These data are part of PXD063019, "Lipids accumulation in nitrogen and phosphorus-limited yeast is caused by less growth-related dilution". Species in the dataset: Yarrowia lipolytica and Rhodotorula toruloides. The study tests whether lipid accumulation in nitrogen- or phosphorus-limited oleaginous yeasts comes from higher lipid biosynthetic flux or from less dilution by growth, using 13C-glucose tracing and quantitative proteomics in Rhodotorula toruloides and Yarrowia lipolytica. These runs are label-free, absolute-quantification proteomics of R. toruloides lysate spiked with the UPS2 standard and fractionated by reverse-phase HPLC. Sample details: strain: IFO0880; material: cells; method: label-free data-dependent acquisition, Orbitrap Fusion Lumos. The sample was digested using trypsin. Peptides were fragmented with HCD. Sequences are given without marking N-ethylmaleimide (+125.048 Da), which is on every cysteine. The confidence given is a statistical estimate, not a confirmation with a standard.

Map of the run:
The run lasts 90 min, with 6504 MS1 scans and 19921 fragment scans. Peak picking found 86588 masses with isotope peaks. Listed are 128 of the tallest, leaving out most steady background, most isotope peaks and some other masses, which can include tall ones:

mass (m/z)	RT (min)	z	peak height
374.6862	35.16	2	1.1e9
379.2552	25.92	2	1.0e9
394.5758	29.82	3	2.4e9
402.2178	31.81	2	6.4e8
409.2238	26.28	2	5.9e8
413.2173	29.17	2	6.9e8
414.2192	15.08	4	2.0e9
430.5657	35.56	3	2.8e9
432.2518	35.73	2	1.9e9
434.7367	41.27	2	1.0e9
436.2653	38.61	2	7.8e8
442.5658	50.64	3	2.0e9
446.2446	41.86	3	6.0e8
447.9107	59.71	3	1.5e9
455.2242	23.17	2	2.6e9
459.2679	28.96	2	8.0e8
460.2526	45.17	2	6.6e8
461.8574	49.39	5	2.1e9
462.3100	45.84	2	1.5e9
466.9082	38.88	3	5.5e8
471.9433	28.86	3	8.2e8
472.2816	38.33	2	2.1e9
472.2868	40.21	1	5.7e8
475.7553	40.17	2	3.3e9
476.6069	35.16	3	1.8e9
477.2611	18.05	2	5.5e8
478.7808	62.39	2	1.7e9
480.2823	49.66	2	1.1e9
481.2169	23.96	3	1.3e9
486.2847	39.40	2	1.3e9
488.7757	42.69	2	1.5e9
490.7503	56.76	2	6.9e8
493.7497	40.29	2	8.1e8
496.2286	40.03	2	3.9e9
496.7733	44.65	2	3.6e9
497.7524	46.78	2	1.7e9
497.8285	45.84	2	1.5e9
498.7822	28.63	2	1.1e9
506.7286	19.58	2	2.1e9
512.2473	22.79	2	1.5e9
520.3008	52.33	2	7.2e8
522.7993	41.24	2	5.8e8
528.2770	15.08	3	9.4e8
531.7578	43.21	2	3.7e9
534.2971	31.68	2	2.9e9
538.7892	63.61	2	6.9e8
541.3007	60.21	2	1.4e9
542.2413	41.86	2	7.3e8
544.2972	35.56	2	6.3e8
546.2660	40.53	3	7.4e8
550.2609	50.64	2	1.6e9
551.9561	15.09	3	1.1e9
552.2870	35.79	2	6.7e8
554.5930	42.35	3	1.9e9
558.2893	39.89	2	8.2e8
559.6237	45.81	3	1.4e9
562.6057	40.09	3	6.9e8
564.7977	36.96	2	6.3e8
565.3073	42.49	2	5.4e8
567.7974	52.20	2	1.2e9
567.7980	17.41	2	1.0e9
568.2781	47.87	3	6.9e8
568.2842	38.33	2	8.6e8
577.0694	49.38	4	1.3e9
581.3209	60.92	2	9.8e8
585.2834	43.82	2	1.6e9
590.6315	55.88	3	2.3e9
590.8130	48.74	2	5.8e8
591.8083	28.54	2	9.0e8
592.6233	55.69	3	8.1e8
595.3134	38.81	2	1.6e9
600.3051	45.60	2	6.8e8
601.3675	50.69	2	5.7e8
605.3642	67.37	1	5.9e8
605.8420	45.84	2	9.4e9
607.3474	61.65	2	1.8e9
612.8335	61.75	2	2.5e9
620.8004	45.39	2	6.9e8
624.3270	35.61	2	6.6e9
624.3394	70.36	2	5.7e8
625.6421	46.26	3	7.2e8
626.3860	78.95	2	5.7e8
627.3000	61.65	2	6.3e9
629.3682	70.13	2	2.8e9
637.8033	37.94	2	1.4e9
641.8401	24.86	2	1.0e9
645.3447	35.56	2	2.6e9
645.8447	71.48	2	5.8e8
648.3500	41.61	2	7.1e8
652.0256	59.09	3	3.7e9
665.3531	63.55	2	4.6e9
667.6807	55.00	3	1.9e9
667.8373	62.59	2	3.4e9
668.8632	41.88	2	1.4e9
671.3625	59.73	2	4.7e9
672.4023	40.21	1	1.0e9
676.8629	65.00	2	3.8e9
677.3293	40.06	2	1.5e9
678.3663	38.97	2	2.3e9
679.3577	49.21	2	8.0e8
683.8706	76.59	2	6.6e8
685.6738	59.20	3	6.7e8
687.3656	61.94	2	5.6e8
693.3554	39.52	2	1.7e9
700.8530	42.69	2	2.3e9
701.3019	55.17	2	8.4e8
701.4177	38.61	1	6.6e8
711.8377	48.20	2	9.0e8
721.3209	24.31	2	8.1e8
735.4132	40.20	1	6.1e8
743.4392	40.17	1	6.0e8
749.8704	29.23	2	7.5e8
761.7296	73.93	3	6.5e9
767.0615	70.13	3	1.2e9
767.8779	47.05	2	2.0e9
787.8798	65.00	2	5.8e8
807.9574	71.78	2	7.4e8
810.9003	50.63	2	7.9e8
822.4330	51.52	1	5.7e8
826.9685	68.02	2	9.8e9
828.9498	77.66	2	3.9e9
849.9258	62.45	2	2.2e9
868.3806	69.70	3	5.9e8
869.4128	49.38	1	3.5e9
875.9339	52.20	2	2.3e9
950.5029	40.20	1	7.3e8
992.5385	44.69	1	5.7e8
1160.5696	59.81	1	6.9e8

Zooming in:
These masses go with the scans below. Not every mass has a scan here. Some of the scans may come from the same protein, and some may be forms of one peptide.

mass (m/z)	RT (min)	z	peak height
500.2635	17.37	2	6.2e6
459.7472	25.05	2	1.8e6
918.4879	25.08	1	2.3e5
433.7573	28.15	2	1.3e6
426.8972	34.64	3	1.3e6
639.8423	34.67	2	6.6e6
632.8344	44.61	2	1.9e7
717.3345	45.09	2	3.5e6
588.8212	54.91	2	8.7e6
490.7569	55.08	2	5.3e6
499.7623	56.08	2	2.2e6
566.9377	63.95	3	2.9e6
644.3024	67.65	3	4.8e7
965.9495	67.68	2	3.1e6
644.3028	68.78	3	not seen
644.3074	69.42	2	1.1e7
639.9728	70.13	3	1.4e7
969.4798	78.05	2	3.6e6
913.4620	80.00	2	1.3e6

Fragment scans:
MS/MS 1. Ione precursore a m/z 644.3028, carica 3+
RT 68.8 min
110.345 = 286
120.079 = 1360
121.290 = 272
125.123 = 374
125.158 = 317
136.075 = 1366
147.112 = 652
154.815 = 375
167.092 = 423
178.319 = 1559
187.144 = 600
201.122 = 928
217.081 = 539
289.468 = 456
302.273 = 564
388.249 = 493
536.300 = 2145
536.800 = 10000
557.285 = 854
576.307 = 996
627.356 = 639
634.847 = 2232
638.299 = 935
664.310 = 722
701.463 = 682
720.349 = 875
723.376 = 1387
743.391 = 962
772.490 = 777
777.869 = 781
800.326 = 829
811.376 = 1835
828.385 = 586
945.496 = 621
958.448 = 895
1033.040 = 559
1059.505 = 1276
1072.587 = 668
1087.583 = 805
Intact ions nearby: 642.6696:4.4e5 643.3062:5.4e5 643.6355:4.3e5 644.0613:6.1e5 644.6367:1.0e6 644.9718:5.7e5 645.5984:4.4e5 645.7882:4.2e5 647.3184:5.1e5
Labelled peaks: 147.112: y1 +K, 576.307: y5, 723.376: y6 +F, 557.285: y9^2 +YQV, 720.349: y11^2 +YY, 777.869: y12^2 +D, 828.385: y13^2 +T, 800.326: b6-18, 638.299: prec-18^3, 120.079: Imm-F, 136.075: Imm-Y
Peptide call: QFTDYYYQVFSADRK
Conf.: very high
Competing matches: nothing close
Source protein: Nuclear transport factor 2 (FGENESH: predicted gene_7.145, A0A061B070)

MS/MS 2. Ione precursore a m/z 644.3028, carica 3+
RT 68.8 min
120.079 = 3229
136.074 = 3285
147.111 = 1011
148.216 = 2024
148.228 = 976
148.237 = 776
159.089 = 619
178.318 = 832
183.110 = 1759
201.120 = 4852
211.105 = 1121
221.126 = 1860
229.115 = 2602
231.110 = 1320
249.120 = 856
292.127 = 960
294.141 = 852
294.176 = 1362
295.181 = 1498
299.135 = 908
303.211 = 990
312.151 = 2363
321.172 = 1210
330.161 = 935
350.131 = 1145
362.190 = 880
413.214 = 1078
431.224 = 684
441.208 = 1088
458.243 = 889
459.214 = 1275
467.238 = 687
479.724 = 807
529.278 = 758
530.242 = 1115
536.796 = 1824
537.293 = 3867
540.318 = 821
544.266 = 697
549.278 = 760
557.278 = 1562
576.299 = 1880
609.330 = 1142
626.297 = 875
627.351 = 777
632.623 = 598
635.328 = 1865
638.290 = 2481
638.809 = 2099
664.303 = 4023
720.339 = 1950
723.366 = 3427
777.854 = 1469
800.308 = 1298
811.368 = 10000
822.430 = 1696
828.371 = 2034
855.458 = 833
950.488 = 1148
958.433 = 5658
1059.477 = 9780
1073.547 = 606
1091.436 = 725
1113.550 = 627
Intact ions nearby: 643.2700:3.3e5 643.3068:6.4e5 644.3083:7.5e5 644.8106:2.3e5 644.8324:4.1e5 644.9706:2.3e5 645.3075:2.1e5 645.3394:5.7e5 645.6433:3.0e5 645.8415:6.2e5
The same precursor as scan 1 and at about the same time. Recurring here: scan 1's y1, y5, y6, y9^2, y11^2, y12^2 and y13^2.
Labelled peaks: 147.111: y1 +K, 303.211: y2 +R, 576.299: y5 +SAD, 723.366: y6 +F, 362.190: y6^2, 822.430: y7 +V, 950.488: y8 +Q, 1113.550: y9 +Y, 557.278: y9^2, 638.809: y10^2 +Y, 720.339: y11^2 +Y, 777.854: y12^2 +D, 828.371: y13^2 +T, 467.238: y8-17^2, 800.308: b6-18, 1091.436: b8-18, 638.290: prec-18^3, 120.079: Imm-F, 136.074: Imm-Y
Peptide call: QFTDYYYQVFSADRK
Conf.: very high
Competing matches: nothing close
Source protein: Nuclear transport factor 2 (FGENESH: predicted gene_7.145, A0A061B070)

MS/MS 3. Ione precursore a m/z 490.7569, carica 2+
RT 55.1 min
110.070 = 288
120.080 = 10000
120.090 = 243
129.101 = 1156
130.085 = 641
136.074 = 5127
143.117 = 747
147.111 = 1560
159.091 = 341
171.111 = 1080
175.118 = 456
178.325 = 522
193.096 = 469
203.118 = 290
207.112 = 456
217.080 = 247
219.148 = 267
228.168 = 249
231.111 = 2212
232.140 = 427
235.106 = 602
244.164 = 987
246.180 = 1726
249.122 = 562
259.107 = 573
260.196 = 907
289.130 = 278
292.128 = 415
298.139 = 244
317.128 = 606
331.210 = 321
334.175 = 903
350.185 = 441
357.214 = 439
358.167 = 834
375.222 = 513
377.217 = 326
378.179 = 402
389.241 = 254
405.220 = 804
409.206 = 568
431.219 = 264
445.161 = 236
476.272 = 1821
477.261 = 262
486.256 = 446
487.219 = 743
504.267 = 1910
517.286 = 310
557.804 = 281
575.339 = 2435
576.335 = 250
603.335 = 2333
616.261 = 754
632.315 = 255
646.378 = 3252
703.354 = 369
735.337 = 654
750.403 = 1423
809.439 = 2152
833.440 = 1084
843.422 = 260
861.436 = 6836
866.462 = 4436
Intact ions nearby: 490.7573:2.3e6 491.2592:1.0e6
Labelled peaks: 147.111: y1 +K, 246.180: y2 +V, 375.222: y3 +E, 504.267: y4 +E, 603.335: y5 +V, 750.403: y6 +F, 833.440: y7 +T[Dehydrated], 231.111: b2 +FT[Dehydrated], 378.179: b3 +F, 735.337: b6 +VEE, 129.101: y1-18, 130.085: y1-17, 228.168: y2-18, 357.214: y3-18, 486.256: y4-18, 203.118: a2, 350.185: a3, 120.080: Imm-F
Peptide call: FT[Dehydrated]FVEEVK
Conf.: high
Competing matches: nothing close
Source protein: T-complex protein 1 subunit zeta (AAT19DRAFT_10046, A0A2T0A1R3)

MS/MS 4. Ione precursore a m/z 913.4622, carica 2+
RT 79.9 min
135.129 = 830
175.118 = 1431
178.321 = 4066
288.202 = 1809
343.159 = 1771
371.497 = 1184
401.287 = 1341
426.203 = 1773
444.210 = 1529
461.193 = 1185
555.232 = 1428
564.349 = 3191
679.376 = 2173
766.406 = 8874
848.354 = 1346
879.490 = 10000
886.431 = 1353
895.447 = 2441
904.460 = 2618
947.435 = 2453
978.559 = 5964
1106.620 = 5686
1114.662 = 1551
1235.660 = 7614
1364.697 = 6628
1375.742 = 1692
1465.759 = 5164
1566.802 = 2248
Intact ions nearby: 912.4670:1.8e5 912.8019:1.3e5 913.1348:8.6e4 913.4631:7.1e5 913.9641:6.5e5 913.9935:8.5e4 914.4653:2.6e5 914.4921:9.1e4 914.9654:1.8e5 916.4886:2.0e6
Labelled peaks: 175.118: y1 +R, 288.202: y2 +L, 401.287: y3 +L, 564.349: y4 +Y, 679.376: y5 +D, 766.406: y6 +S, 879.490: y7 +I, 978.559: y8 +V, 1106.620: y9 +Q, 1235.660: y10 +E, 1364.697: y11 +E, 1465.759: y12 +T, 1566.802: y13 +T, 848.354: b8, 947.435: b9 +V, 343.159: b4-18, 444.210: b5-18, 904.460: prec-18^2
Peptide call: SATTTEEQVISDYLLR
Conf.: very high
Competing matches: nothing close
Source protein: Sister chromatid cohesion protein (FGENESH: predicted gene_14.261, A0A0K3CQW4)

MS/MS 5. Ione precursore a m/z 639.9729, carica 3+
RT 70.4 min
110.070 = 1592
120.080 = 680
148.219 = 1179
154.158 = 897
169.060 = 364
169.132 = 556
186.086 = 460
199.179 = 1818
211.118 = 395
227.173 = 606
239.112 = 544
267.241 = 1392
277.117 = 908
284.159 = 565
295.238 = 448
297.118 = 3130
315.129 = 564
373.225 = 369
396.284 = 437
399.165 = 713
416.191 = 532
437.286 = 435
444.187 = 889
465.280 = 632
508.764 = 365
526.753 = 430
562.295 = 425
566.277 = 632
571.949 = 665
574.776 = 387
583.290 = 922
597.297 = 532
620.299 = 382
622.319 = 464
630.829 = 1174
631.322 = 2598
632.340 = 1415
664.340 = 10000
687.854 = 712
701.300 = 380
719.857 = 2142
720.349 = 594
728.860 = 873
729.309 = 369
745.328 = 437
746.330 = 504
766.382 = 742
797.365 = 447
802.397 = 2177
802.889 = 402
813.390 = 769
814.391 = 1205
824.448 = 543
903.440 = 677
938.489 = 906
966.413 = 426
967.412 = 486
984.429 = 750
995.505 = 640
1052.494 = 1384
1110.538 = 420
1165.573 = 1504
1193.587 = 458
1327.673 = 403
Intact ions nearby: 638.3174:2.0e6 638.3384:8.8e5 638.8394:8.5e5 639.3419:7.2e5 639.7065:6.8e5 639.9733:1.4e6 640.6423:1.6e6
Labelled peaks: 766.382: y6, 903.440: y7 +H, 508.764: y8^2 +L, 566.277: y9^2 +D, 1327.673: y11 +PV, 664.340: y11^2, 728.860: y12^2 +E, 802.397: y13^2 +F, 315.129: b3 +EGQ, 632.340: y11-64^2, 719.857: y12-18^2, 720.349: y12-17^2, 169.060: b2-18, 297.118: b3-18, 444.187: b4-18, 186.086: internal GQ, 277.117: internal FE, 562.295: internal PVDLH, 110.070: Imm-H, 120.080: Imm-F
Peptide call: EGQFEPVDLHMVELM[Oxidation]K
Conf.: low
Competing matches: EGQFEPVDLHM[Oxidation]VELMK - low
The peaks do not settle the modification site.
Source protein: T-complex protein 1 subunit zeta (AAT19DRAFT_10046, A0A2T0A1R3)

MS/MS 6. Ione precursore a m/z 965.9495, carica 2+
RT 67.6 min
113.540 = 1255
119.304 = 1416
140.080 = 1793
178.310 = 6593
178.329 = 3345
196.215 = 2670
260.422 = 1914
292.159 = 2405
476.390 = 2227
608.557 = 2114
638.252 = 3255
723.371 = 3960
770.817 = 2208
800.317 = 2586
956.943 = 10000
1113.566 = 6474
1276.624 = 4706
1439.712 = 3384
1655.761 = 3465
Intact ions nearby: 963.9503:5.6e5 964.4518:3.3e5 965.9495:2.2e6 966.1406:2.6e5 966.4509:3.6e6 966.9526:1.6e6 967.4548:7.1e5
Labelled peaks: 723.371: y6, 1113.566: y9 +YQV, 1276.624: y10 +Y, 1439.712: y11 +Y, 1655.761: y13 +TD, 638.252: b5-17, 800.317: b6-18, 956.943: prec-18^2
Peptide call: QFTDYYYQVFSADRK
Conf.: high
Competing matches: nothing close
Source protein: Nuclear transport factor 2 (FGENESH: predicted gene_7.145, A0A061B070)

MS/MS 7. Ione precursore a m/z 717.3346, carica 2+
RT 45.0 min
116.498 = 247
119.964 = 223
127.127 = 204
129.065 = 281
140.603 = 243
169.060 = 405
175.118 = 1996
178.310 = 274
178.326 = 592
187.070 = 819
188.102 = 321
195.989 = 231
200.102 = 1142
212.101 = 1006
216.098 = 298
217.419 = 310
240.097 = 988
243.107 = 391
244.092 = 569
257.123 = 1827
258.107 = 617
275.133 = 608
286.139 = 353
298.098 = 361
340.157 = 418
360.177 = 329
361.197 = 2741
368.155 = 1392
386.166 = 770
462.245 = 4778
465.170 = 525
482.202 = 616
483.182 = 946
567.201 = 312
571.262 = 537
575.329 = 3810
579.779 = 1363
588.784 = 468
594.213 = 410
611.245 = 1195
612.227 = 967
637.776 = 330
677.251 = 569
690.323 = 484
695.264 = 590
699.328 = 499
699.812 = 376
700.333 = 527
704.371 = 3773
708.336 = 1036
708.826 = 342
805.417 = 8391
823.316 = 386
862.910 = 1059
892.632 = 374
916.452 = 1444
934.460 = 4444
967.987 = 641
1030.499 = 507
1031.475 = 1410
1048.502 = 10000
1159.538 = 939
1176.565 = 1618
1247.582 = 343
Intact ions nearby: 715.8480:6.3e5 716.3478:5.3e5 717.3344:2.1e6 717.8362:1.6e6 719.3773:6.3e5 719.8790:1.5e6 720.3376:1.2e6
Labelled peaks: 175.118: y1 +R, 361.197: y2 +W, 462.245: y3 +T, 575.329: y4 +L, 704.371: y5 +E, 805.417: y6 +T, 934.460: y7 +E, 1048.502: y8 +N, 1176.565: y9 +Q, 588.784: y9^2, 187.070: b2 +EG, 258.107: b3 +A, 386.166: b4 +Q, 916.452: y7-18, 1030.499: y8-18, 1031.475: y8-17, 1159.538: y9-17, 579.779: y9-18^2, 169.060: b2-18, 240.097: b3-18, 368.155: b4-18, 482.202: b5-18, 483.182: b5-17, 611.245: b6-18, 612.227: b6-17, 708.826: prec-17^2, 129.065: internal GA, 200.102: internal AQ, 216.098: internal NE-28, 243.107: internal QN, 244.092: internal NE, 257.123: internal GAQ
Peptide call: EGAQNETELTWR
Conf.: very high
Competing matches: nothing close
Source protein: BY PROTMAP: gi|342320632|gb|EGU12571.1| Endoplasmic reticulum Ca-transporting P-type ATPase [Rhodotorula glutinis ATCC 204091] (FGENESH: predicted gene_1.103, A0A0K3C6G6)

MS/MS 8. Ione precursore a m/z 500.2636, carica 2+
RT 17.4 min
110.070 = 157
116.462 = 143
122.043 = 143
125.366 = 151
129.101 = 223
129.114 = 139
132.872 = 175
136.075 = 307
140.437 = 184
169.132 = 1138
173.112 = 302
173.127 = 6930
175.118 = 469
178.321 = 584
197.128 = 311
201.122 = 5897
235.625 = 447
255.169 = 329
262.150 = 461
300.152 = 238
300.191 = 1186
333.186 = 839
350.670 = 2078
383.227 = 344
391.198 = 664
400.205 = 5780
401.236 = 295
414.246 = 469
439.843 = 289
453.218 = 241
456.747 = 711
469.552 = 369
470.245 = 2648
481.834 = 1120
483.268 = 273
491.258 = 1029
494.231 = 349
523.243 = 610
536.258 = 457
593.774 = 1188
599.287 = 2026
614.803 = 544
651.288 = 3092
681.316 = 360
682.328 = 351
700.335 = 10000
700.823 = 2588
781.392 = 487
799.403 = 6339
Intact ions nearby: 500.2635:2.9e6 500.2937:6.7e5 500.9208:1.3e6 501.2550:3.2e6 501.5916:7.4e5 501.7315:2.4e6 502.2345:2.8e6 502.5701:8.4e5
Labelled peaks: 175.118: y1 +R, 262.150: y2 +S, 333.186: y3 +A, 470.245: y4 +H, 235.625: y4^2, 599.287: y5 +E, 700.335: y6 +T, 350.670: y6^2, 799.403: y7 +V, 400.205: y7^2, 456.747: y8^2 +L, 201.122: b2 +SL, 300.191: b3 +V, 401.236: b4 +T, 453.218: y4-17, 682.328: y6-18, 781.392: y7-18, 391.198: y7-18^2, 383.227: b4-18, 173.127: a2, 491.258: prec-18^2, 110.070: Imm-H, 129.114: Imm-R
Peptide call: SLVTEHASR
Conf.: very high
Competing matches: nothing close
Source protein: Sister chromatid cohesion protein (FGENESH: predicted gene_14.261, A0A0K3CQW4)

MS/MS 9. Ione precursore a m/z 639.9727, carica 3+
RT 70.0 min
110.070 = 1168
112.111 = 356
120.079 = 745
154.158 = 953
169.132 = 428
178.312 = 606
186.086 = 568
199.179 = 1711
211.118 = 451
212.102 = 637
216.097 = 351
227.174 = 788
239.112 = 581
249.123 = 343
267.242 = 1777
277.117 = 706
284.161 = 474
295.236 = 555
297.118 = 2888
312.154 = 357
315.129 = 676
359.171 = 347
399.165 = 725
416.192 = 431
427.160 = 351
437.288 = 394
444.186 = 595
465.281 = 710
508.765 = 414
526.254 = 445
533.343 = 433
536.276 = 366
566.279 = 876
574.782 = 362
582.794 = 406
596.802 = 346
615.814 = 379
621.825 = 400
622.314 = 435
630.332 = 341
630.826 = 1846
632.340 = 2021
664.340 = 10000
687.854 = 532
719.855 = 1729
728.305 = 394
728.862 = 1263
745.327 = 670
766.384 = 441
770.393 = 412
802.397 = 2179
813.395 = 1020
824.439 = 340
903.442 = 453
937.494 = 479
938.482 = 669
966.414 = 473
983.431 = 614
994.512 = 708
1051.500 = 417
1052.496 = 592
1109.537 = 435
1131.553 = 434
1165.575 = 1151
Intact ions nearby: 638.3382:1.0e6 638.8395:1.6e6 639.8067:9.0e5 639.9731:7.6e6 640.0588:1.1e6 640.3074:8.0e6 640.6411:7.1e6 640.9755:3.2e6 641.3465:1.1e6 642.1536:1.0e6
Labelled peaks: 536.276: y4, 766.384: y6 +MV, 903.442: y7 +H, 508.765: y8^2 +L, 1131.553: y9 +D, 566.279: y9^2, 615.814: y10^2 +V, 664.340: y11^2 +P, 728.862: y12^2 +E, 802.397: y13^2 +F, 315.129: b3 +EGQ, 632.340: y11-64^2, 719.855: y12-18^2, 770.393: y13-64^2, 297.118: b3-18, 444.186: b4-18, 186.086: internal GQ, 249.123: internal FE-28, 277.117: internal FE, 312.154: internal PVD, 110.070: Imm-H, 120.079: Imm-F
Peptide call: EGQFEPVDLHMVELM[Oxidation]K
Conf.: high
Competing matches: nothing close
Source protein: T-complex protein 1 subunit zeta (AAT19DRAFT_10046, A0A2T0A1R3)

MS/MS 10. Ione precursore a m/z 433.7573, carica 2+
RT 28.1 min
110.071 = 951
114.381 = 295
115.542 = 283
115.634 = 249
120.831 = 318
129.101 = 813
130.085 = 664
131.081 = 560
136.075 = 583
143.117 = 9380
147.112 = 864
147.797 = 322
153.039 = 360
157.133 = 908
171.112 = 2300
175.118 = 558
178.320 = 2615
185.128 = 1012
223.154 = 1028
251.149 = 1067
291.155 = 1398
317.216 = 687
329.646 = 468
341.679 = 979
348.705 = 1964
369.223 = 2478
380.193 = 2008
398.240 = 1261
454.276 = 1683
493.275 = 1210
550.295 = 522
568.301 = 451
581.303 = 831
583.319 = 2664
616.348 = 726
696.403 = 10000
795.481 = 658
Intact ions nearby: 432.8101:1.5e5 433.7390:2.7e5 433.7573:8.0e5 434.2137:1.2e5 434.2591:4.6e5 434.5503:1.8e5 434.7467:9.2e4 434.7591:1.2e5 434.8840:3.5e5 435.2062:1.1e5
Labelled peaks: 147.112: y1 +K, 317.216: y3 +LG, 454.276: y4 +H, 583.319: y5 +E, 696.403: y6 +L, 348.705: y6^2, 795.481: y7 +V, 398.240: y7^2, 171.112: b2 +AV, 550.295: b5 +LEH, 129.101: y1-18, 130.085: y1-17, 143.117: a2, 223.154: internal HL-28, 251.149: internal HL, 380.193: internal LEH, 493.275: internal LEHL, 110.071: Imm-H
Peptide call: AVLEHLGK
Conf.: high
Competing matches: nothing close
Source protein: Sister chromatid cohesion protein (FGENESH: predicted gene_14.261, A0A0K3CQW4)

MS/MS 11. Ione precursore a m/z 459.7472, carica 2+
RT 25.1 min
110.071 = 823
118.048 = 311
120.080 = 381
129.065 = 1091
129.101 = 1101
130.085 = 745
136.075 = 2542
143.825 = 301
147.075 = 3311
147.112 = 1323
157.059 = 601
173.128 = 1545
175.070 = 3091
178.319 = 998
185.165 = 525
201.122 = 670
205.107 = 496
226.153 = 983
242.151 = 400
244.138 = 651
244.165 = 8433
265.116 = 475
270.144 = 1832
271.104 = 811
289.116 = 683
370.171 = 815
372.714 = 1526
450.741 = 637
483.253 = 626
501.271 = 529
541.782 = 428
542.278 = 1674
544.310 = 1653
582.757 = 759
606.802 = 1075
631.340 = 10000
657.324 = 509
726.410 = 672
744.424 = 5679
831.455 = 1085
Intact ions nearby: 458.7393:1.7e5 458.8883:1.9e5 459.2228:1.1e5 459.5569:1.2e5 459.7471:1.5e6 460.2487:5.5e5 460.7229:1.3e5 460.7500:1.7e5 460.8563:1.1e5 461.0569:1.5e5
Labelled peaks: 147.112: y1 +K, 244.165: y2 +P, 544.310: y5 +NSV, 631.340: y6 +S, 744.424: y7 +L, 372.714: y7^2, 831.455: y8 +S, 175.070: b2 +SS, 129.101: y1-18, 130.085: y1-17, 226.153: y2-18, 726.410: y7-18, 157.059: b2-18, 270.144: b3-18, 657.324: b7-18, 147.075: a2, 450.741: prec-18^2, 173.128: internal SL-28, 201.122: internal SL
Peptide call: SSLSNSVPK
Conf.: very high
Competing matches: nothing close
Source protein: BY PROTMAP: gi|342320632|gb|EGU12571.1| Endoplasmic reticulum Ca-transporting P-type ATPase [Rhodotorula glutinis ATCC 204091] (FGENESH: predicted gene_1.103, A0A0K3C6G6)

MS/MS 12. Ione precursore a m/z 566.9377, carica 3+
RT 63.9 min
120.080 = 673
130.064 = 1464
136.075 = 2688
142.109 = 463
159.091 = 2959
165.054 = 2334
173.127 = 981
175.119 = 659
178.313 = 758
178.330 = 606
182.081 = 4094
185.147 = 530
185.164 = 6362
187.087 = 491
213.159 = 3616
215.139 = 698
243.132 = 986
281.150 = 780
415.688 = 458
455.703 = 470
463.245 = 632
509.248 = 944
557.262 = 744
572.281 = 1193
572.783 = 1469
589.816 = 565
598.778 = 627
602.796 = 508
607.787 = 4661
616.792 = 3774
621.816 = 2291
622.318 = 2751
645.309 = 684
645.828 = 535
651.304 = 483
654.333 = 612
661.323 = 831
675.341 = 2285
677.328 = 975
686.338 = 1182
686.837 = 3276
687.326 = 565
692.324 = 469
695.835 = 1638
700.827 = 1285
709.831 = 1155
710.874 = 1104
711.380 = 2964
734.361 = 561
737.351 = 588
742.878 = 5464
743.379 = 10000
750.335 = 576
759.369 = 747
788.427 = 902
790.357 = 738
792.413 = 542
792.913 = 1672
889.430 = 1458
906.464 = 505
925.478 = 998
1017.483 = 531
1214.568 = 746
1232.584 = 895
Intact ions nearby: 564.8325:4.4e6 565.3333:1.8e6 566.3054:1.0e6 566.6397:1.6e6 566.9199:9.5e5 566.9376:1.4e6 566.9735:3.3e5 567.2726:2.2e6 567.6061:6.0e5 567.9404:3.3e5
Labelled peaks: 182.081: y1 +Y, 281.150: y2 +V, 790.357: b6, 889.430: b7 +V, 1017.483: b8 +Q, 509.248: b8^2, 1232.584: b10 +NT, 616.792: b10^2, 709.831: b11^2 +W, 759.369: b12^2 +V, 557.262: b9-18^2, 1214.568: b10-18, 607.787: b10-18^2, 700.827: b11-18^2, 136.075: Imm-Y, 159.091: Imm-W
Peptide call: ESWHHLVQNTWVY
Conf.: very high
Competing matches: nothing close
Source protein: BY PROTMAP: gi|342320632|gb|EGU12571.1| Endoplasmic reticulum Ca-transporting P-type ATPase [Rhodotorula glutinis ATCC 204091] (FGENESH: predicted gene_1.103, A0A0K3C6G6)

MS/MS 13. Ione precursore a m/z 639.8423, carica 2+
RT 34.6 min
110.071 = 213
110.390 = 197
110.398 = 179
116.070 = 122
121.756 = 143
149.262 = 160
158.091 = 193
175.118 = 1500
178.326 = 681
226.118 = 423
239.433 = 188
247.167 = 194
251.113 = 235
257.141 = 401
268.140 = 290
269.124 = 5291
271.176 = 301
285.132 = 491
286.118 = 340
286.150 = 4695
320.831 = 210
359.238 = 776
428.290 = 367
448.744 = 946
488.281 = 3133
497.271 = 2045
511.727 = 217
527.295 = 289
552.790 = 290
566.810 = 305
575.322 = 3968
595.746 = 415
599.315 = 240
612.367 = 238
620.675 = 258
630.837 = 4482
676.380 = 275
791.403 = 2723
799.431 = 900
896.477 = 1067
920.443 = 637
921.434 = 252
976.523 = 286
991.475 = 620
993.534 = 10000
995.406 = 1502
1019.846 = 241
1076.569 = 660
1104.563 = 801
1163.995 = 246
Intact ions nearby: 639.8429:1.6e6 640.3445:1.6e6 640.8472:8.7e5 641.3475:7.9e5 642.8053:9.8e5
Labelled peaks: 175.118: y1 +R, 359.238: y3 +AL, 488.281: y4 +E, 799.431: y7 +PVD, 896.477: y8 +P, 448.744: y8^2, 993.534: y9 +P, 497.271: y9^2, 575.322: y10^2 +R, 286.150: b2 +ER, 676.380: b6, 791.403: b7 +D, 920.443: b8 +E, 991.475: b9 +A, 1104.563: b10 +L, 552.790: b10^2, 158.091: y1-17, 271.176: y2-17, 566.810: y10-17^2, 268.140: b2-18, 269.124: b2-17, 1076.569: a10, 630.837: prec-18^2
Peptide call: ERPPPVDEALR
Conf.: very high
Competing matches: nothing close
Source protein: Sister chromatid cohesion protein (FGENESH: predicted gene_14.261, A0A0K3CQW4)

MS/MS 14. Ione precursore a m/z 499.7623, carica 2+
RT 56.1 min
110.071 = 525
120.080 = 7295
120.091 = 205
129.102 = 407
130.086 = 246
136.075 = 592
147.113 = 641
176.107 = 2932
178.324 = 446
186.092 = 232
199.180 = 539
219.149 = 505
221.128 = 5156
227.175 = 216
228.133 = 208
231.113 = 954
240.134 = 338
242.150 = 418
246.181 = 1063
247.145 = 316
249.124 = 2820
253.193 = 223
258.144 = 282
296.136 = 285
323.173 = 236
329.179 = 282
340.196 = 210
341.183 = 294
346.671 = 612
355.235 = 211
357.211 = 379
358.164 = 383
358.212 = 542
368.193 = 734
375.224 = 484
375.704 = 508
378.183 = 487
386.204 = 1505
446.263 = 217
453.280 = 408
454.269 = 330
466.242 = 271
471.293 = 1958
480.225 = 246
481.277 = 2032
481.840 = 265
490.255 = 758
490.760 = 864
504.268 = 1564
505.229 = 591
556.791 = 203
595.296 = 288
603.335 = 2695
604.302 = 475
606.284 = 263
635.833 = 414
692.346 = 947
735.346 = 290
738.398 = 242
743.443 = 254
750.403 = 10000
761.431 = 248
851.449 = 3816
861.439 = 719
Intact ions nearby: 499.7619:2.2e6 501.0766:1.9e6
Compared with scan 3, this peptide measures about 18.01 Da heavier. Recurring here: that scan's y1, y2, y3, y4, y5 and y6. Shifted by that mass: that scan's b2 to 249.124, y7 to 851.449.
Labelled peaks: 147.113: y1 +K, 246.181: y2 +V, 375.224: y3 +E, 504.268: y4 +E, 603.335: y5 +V, 750.403: y6 +F, 375.704: y6^2, 851.449: y7 +T, 249.124: b2 +FT, 129.102: y1-18, 130.086: y1-17, 357.211: y3-18, 231.113: b2-18, 378.183: b3-18, 221.128: a2, 368.193: a3, 490.760: prec-18^2, 219.149: internal FV-28, 247.145: internal FV, 358.164: internal VEE, 505.229: internal FVEE, 120.080: Imm-F
Peptide call: FTFVEEVK
Conf.: very high
Competing matches: nothing close
Source protein: T-complex protein 1 subunit zeta (AAT19DRAFT_10046, A0A2T0A1R3)

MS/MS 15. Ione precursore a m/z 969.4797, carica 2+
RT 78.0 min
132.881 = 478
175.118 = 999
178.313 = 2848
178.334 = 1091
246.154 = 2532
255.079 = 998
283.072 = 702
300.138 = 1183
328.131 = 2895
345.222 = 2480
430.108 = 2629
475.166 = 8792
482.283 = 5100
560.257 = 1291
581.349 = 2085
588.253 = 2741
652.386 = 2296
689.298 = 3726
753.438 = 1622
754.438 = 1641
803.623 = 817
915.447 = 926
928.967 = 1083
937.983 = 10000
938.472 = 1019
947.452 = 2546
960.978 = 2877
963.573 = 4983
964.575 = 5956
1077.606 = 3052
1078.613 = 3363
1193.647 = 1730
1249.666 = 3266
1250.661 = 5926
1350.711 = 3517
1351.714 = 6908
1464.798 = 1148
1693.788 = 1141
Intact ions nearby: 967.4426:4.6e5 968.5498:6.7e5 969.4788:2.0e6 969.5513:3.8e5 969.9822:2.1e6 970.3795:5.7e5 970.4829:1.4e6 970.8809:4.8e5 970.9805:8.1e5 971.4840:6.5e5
Labelled peaks: 175.118: y1 +R, 246.154: y2 +A, 345.222: y3 +V, 482.283: y4 +H, 581.349: y5 +V, 652.386: y6 +A, 753.438: y7 +T, 963.573: y9 +PL, 1077.606: y10 +N, 1249.666: y12 +GD, 1350.711: y13 +T, 328.131: b2 +CV, 475.166: b3 +M[Oxidation], 588.253: b4 +I, 689.298: b5 +T, 300.138: a2, 560.257: a4, 960.978: prec-17^2, 964.575: y9 iso1, 1078.613: y10 iso1
Peptide call: CVM[Oxidation]ITGDNPLTAVHVAR
Conf.: very high
Competing matches: nothing close
Source protein: BY PROTMAP: gi|342320632|gb|EGU12571.1| Endoplasmic reticulum Ca-transporting P-type ATPase [Rhodotorula glutinis ATCC 204091] (FGENESH: predicted gene_1.103, A0A0K3C6G6)

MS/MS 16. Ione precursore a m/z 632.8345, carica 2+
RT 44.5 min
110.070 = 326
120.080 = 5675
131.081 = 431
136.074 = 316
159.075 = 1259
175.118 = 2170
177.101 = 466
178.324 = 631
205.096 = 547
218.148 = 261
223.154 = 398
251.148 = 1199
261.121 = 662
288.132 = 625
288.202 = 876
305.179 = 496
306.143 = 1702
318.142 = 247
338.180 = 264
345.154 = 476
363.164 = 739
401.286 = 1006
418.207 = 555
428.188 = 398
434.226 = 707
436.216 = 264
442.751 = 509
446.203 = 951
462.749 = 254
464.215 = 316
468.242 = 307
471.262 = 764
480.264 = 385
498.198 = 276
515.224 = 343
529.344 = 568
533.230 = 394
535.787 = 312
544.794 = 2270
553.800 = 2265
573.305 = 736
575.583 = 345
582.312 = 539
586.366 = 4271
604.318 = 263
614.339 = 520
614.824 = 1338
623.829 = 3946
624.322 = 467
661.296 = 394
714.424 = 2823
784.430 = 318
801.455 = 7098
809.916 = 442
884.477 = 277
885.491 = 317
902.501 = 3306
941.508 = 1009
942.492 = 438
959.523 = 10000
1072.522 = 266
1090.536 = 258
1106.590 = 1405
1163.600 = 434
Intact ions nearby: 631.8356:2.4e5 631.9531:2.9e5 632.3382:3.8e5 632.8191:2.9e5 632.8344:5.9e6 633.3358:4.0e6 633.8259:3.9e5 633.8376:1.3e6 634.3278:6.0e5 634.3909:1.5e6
Labelled peaks: 175.118: y1 +R, 288.202: y2 +I, 401.286: y3 +L, 529.344: y4 +Q, 586.366: y5 +G, 714.424: y6 +Q, 801.455: y7 +S, 902.501: y8 +T, 959.523: y9 +G, 480.264: y9^2, 1106.590: y10 +F, 553.800: y10^2, 582.312: y11^2 +G, 159.075: b2 +TG, 306.143: b3 +F, 363.164: b4 +G, 464.215: b5 +T, 784.430: y7-17, 442.751: y8-18^2, 941.508: y9-18, 942.492: y9-17, 471.262: y9-18^2, 544.794: y10-18^2, 573.305: y11-18^2, 288.132: b3-18, 345.154: b4-18, 446.203: b5-18, 533.230: b6-18, 661.296: b7-18, 131.081: a2, 436.216: a5, 623.829: prec-18^2, 624.322: prec-17^2, 177.101: internal GF-28, 205.096: internal GF, 120.080: Imm-F
Peptide call: TGFGTSQGQLIR
Conf.: very high
Competing matches: nothing close
Source protein: BY PROTMAP: gi|342320632|gb|EGU12571.1| Endoplasmic reticulum Ca-transporting P-type ATPase [Rhodotorula glutinis ATCC 204091] (FGENESH: predicted gene_1.103, A0A0K3C6G6)

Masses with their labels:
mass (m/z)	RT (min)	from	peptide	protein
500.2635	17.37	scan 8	SLVTEHASR	Sister chromatid cohesion protein (A0A0K3CQW4)
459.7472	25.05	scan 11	SSLSNSVPK	BY PROTMAP: gi|342320632|gb|EGU12571.1| Endoplasmic reticulum Ca-transporting P-type ATPase [Rhodotorula glutinis ATCC 204091] (A0A0K3C6G6)
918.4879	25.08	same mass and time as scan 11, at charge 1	SSLSNSVPK	BY PROTMAP: gi|342320632|gb|EGU12571.1| Endoplasmic reticulum Ca-transporting P-type ATPase [Rhodotorula glutinis ATCC 204091] (A0A0K3C6G6)
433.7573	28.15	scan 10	AVLEHLGK	Sister chromatid cohesion protein (A0A0K3CQW4)
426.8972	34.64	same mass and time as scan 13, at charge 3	ERPPPVDEALR	Sister chromatid cohesion protein (A0A0K3CQW4)
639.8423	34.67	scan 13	ERPPPVDEALR	Sister chromatid cohesion protein (A0A0K3CQW4)
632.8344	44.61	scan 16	TGFGTSQGQLIR	BY PROTMAP: gi|342320632|gb|EGU12571.1| Endoplasmic reticulum Ca-transporting P-type ATPase [Rhodotorula glutinis ATCC 204091] (A0A0K3C6G6)
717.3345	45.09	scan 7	EGAQNETELTWR	BY PROTMAP: gi|342320632|gb|EGU12571.1| Endoplasmic reticulum Ca-transporting P-type ATPase [Rhodotorula glutinis ATCC 204091] (A0A0K3C6G6)
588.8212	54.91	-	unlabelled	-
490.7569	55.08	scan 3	FT[Dehydrated]FVEEVK	T-complex protein 1 subunit zeta (A0A2T0A1R3)
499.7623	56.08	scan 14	FTFVEEVK	T-complex protein 1 subunit zeta (A0A2T0A1R3)
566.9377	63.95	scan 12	ESWHHLVQNTWVY	BY PROTMAP: gi|342320632|gb|EGU12571.1| Endoplasmic reticulum Ca-transporting P-type ATPase [Rhodotorula glutinis ATCC 204091] (A0A0K3C6G6)
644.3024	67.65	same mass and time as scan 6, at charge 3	QFTDYYYQVFSADRK	Nuclear transport factor 2 (A0A061B070)
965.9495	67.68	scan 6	QFTDYYYQVFSADRK	Nuclear transport factor 2 (A0A061B070)
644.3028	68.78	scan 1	QFTDYYYQVFSADRK	Nuclear transport factor 2 (A0A061B070)
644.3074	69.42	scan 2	QFTDYYYQVFSADRK	Nuclear transport factor 2 (A0A061B070)
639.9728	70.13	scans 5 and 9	EGQFEPVDLHMVELM[Oxidation]K	T-complex protein 1 subunit zeta (A0A2T0A1R3)
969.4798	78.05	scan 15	CVM[Oxidation]ITGDNPLTAVHVAR	BY PROTMAP: gi|342320632|gb|EGU12571.1| Endoplasmic reticulum Ca-transporting P-type ATPase [Rhodotorula glutinis ATCC 204091] (A0A0K3C6G6)
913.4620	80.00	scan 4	SATTTEEQVISDYLLR	Sister chromatid cohesion protein (A0A0K3CQW4)

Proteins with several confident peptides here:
- Scans 3, 5, 9 and 14: 2 peptides of T-complex protein 1 subunit zeta (AAT19DRAFT_10046, A0A2T0A1R3). These scans cover residues 198-213 and 388-395 of its 568 residues.
- Scans 4, 8, 10 and 13: 4 peptides of Sister chromatid cohesion protein (FGENESH: predicted gene_14.261, A0A0K3CQW4). These scans cover residues 218-226, 1083-1090, 1360-1370 and 1440-1455 of its 2042 residues.
- Scans 7, 11, 12, 15 and 16: 5 peptides of BY PROTMAP: gi|342320632|gb|EGU12571.1| Endoplasmic reticulum Ca-transporting P-type ATPase [Rhodotorula glutinis ATCC 204091] (FGENESH: predicted gene_1.103, A0A0K3C6G6). These scans cover residues 446-457, 776-792, 808-819, 860-872 and 1522-1530 of its 1978 residues.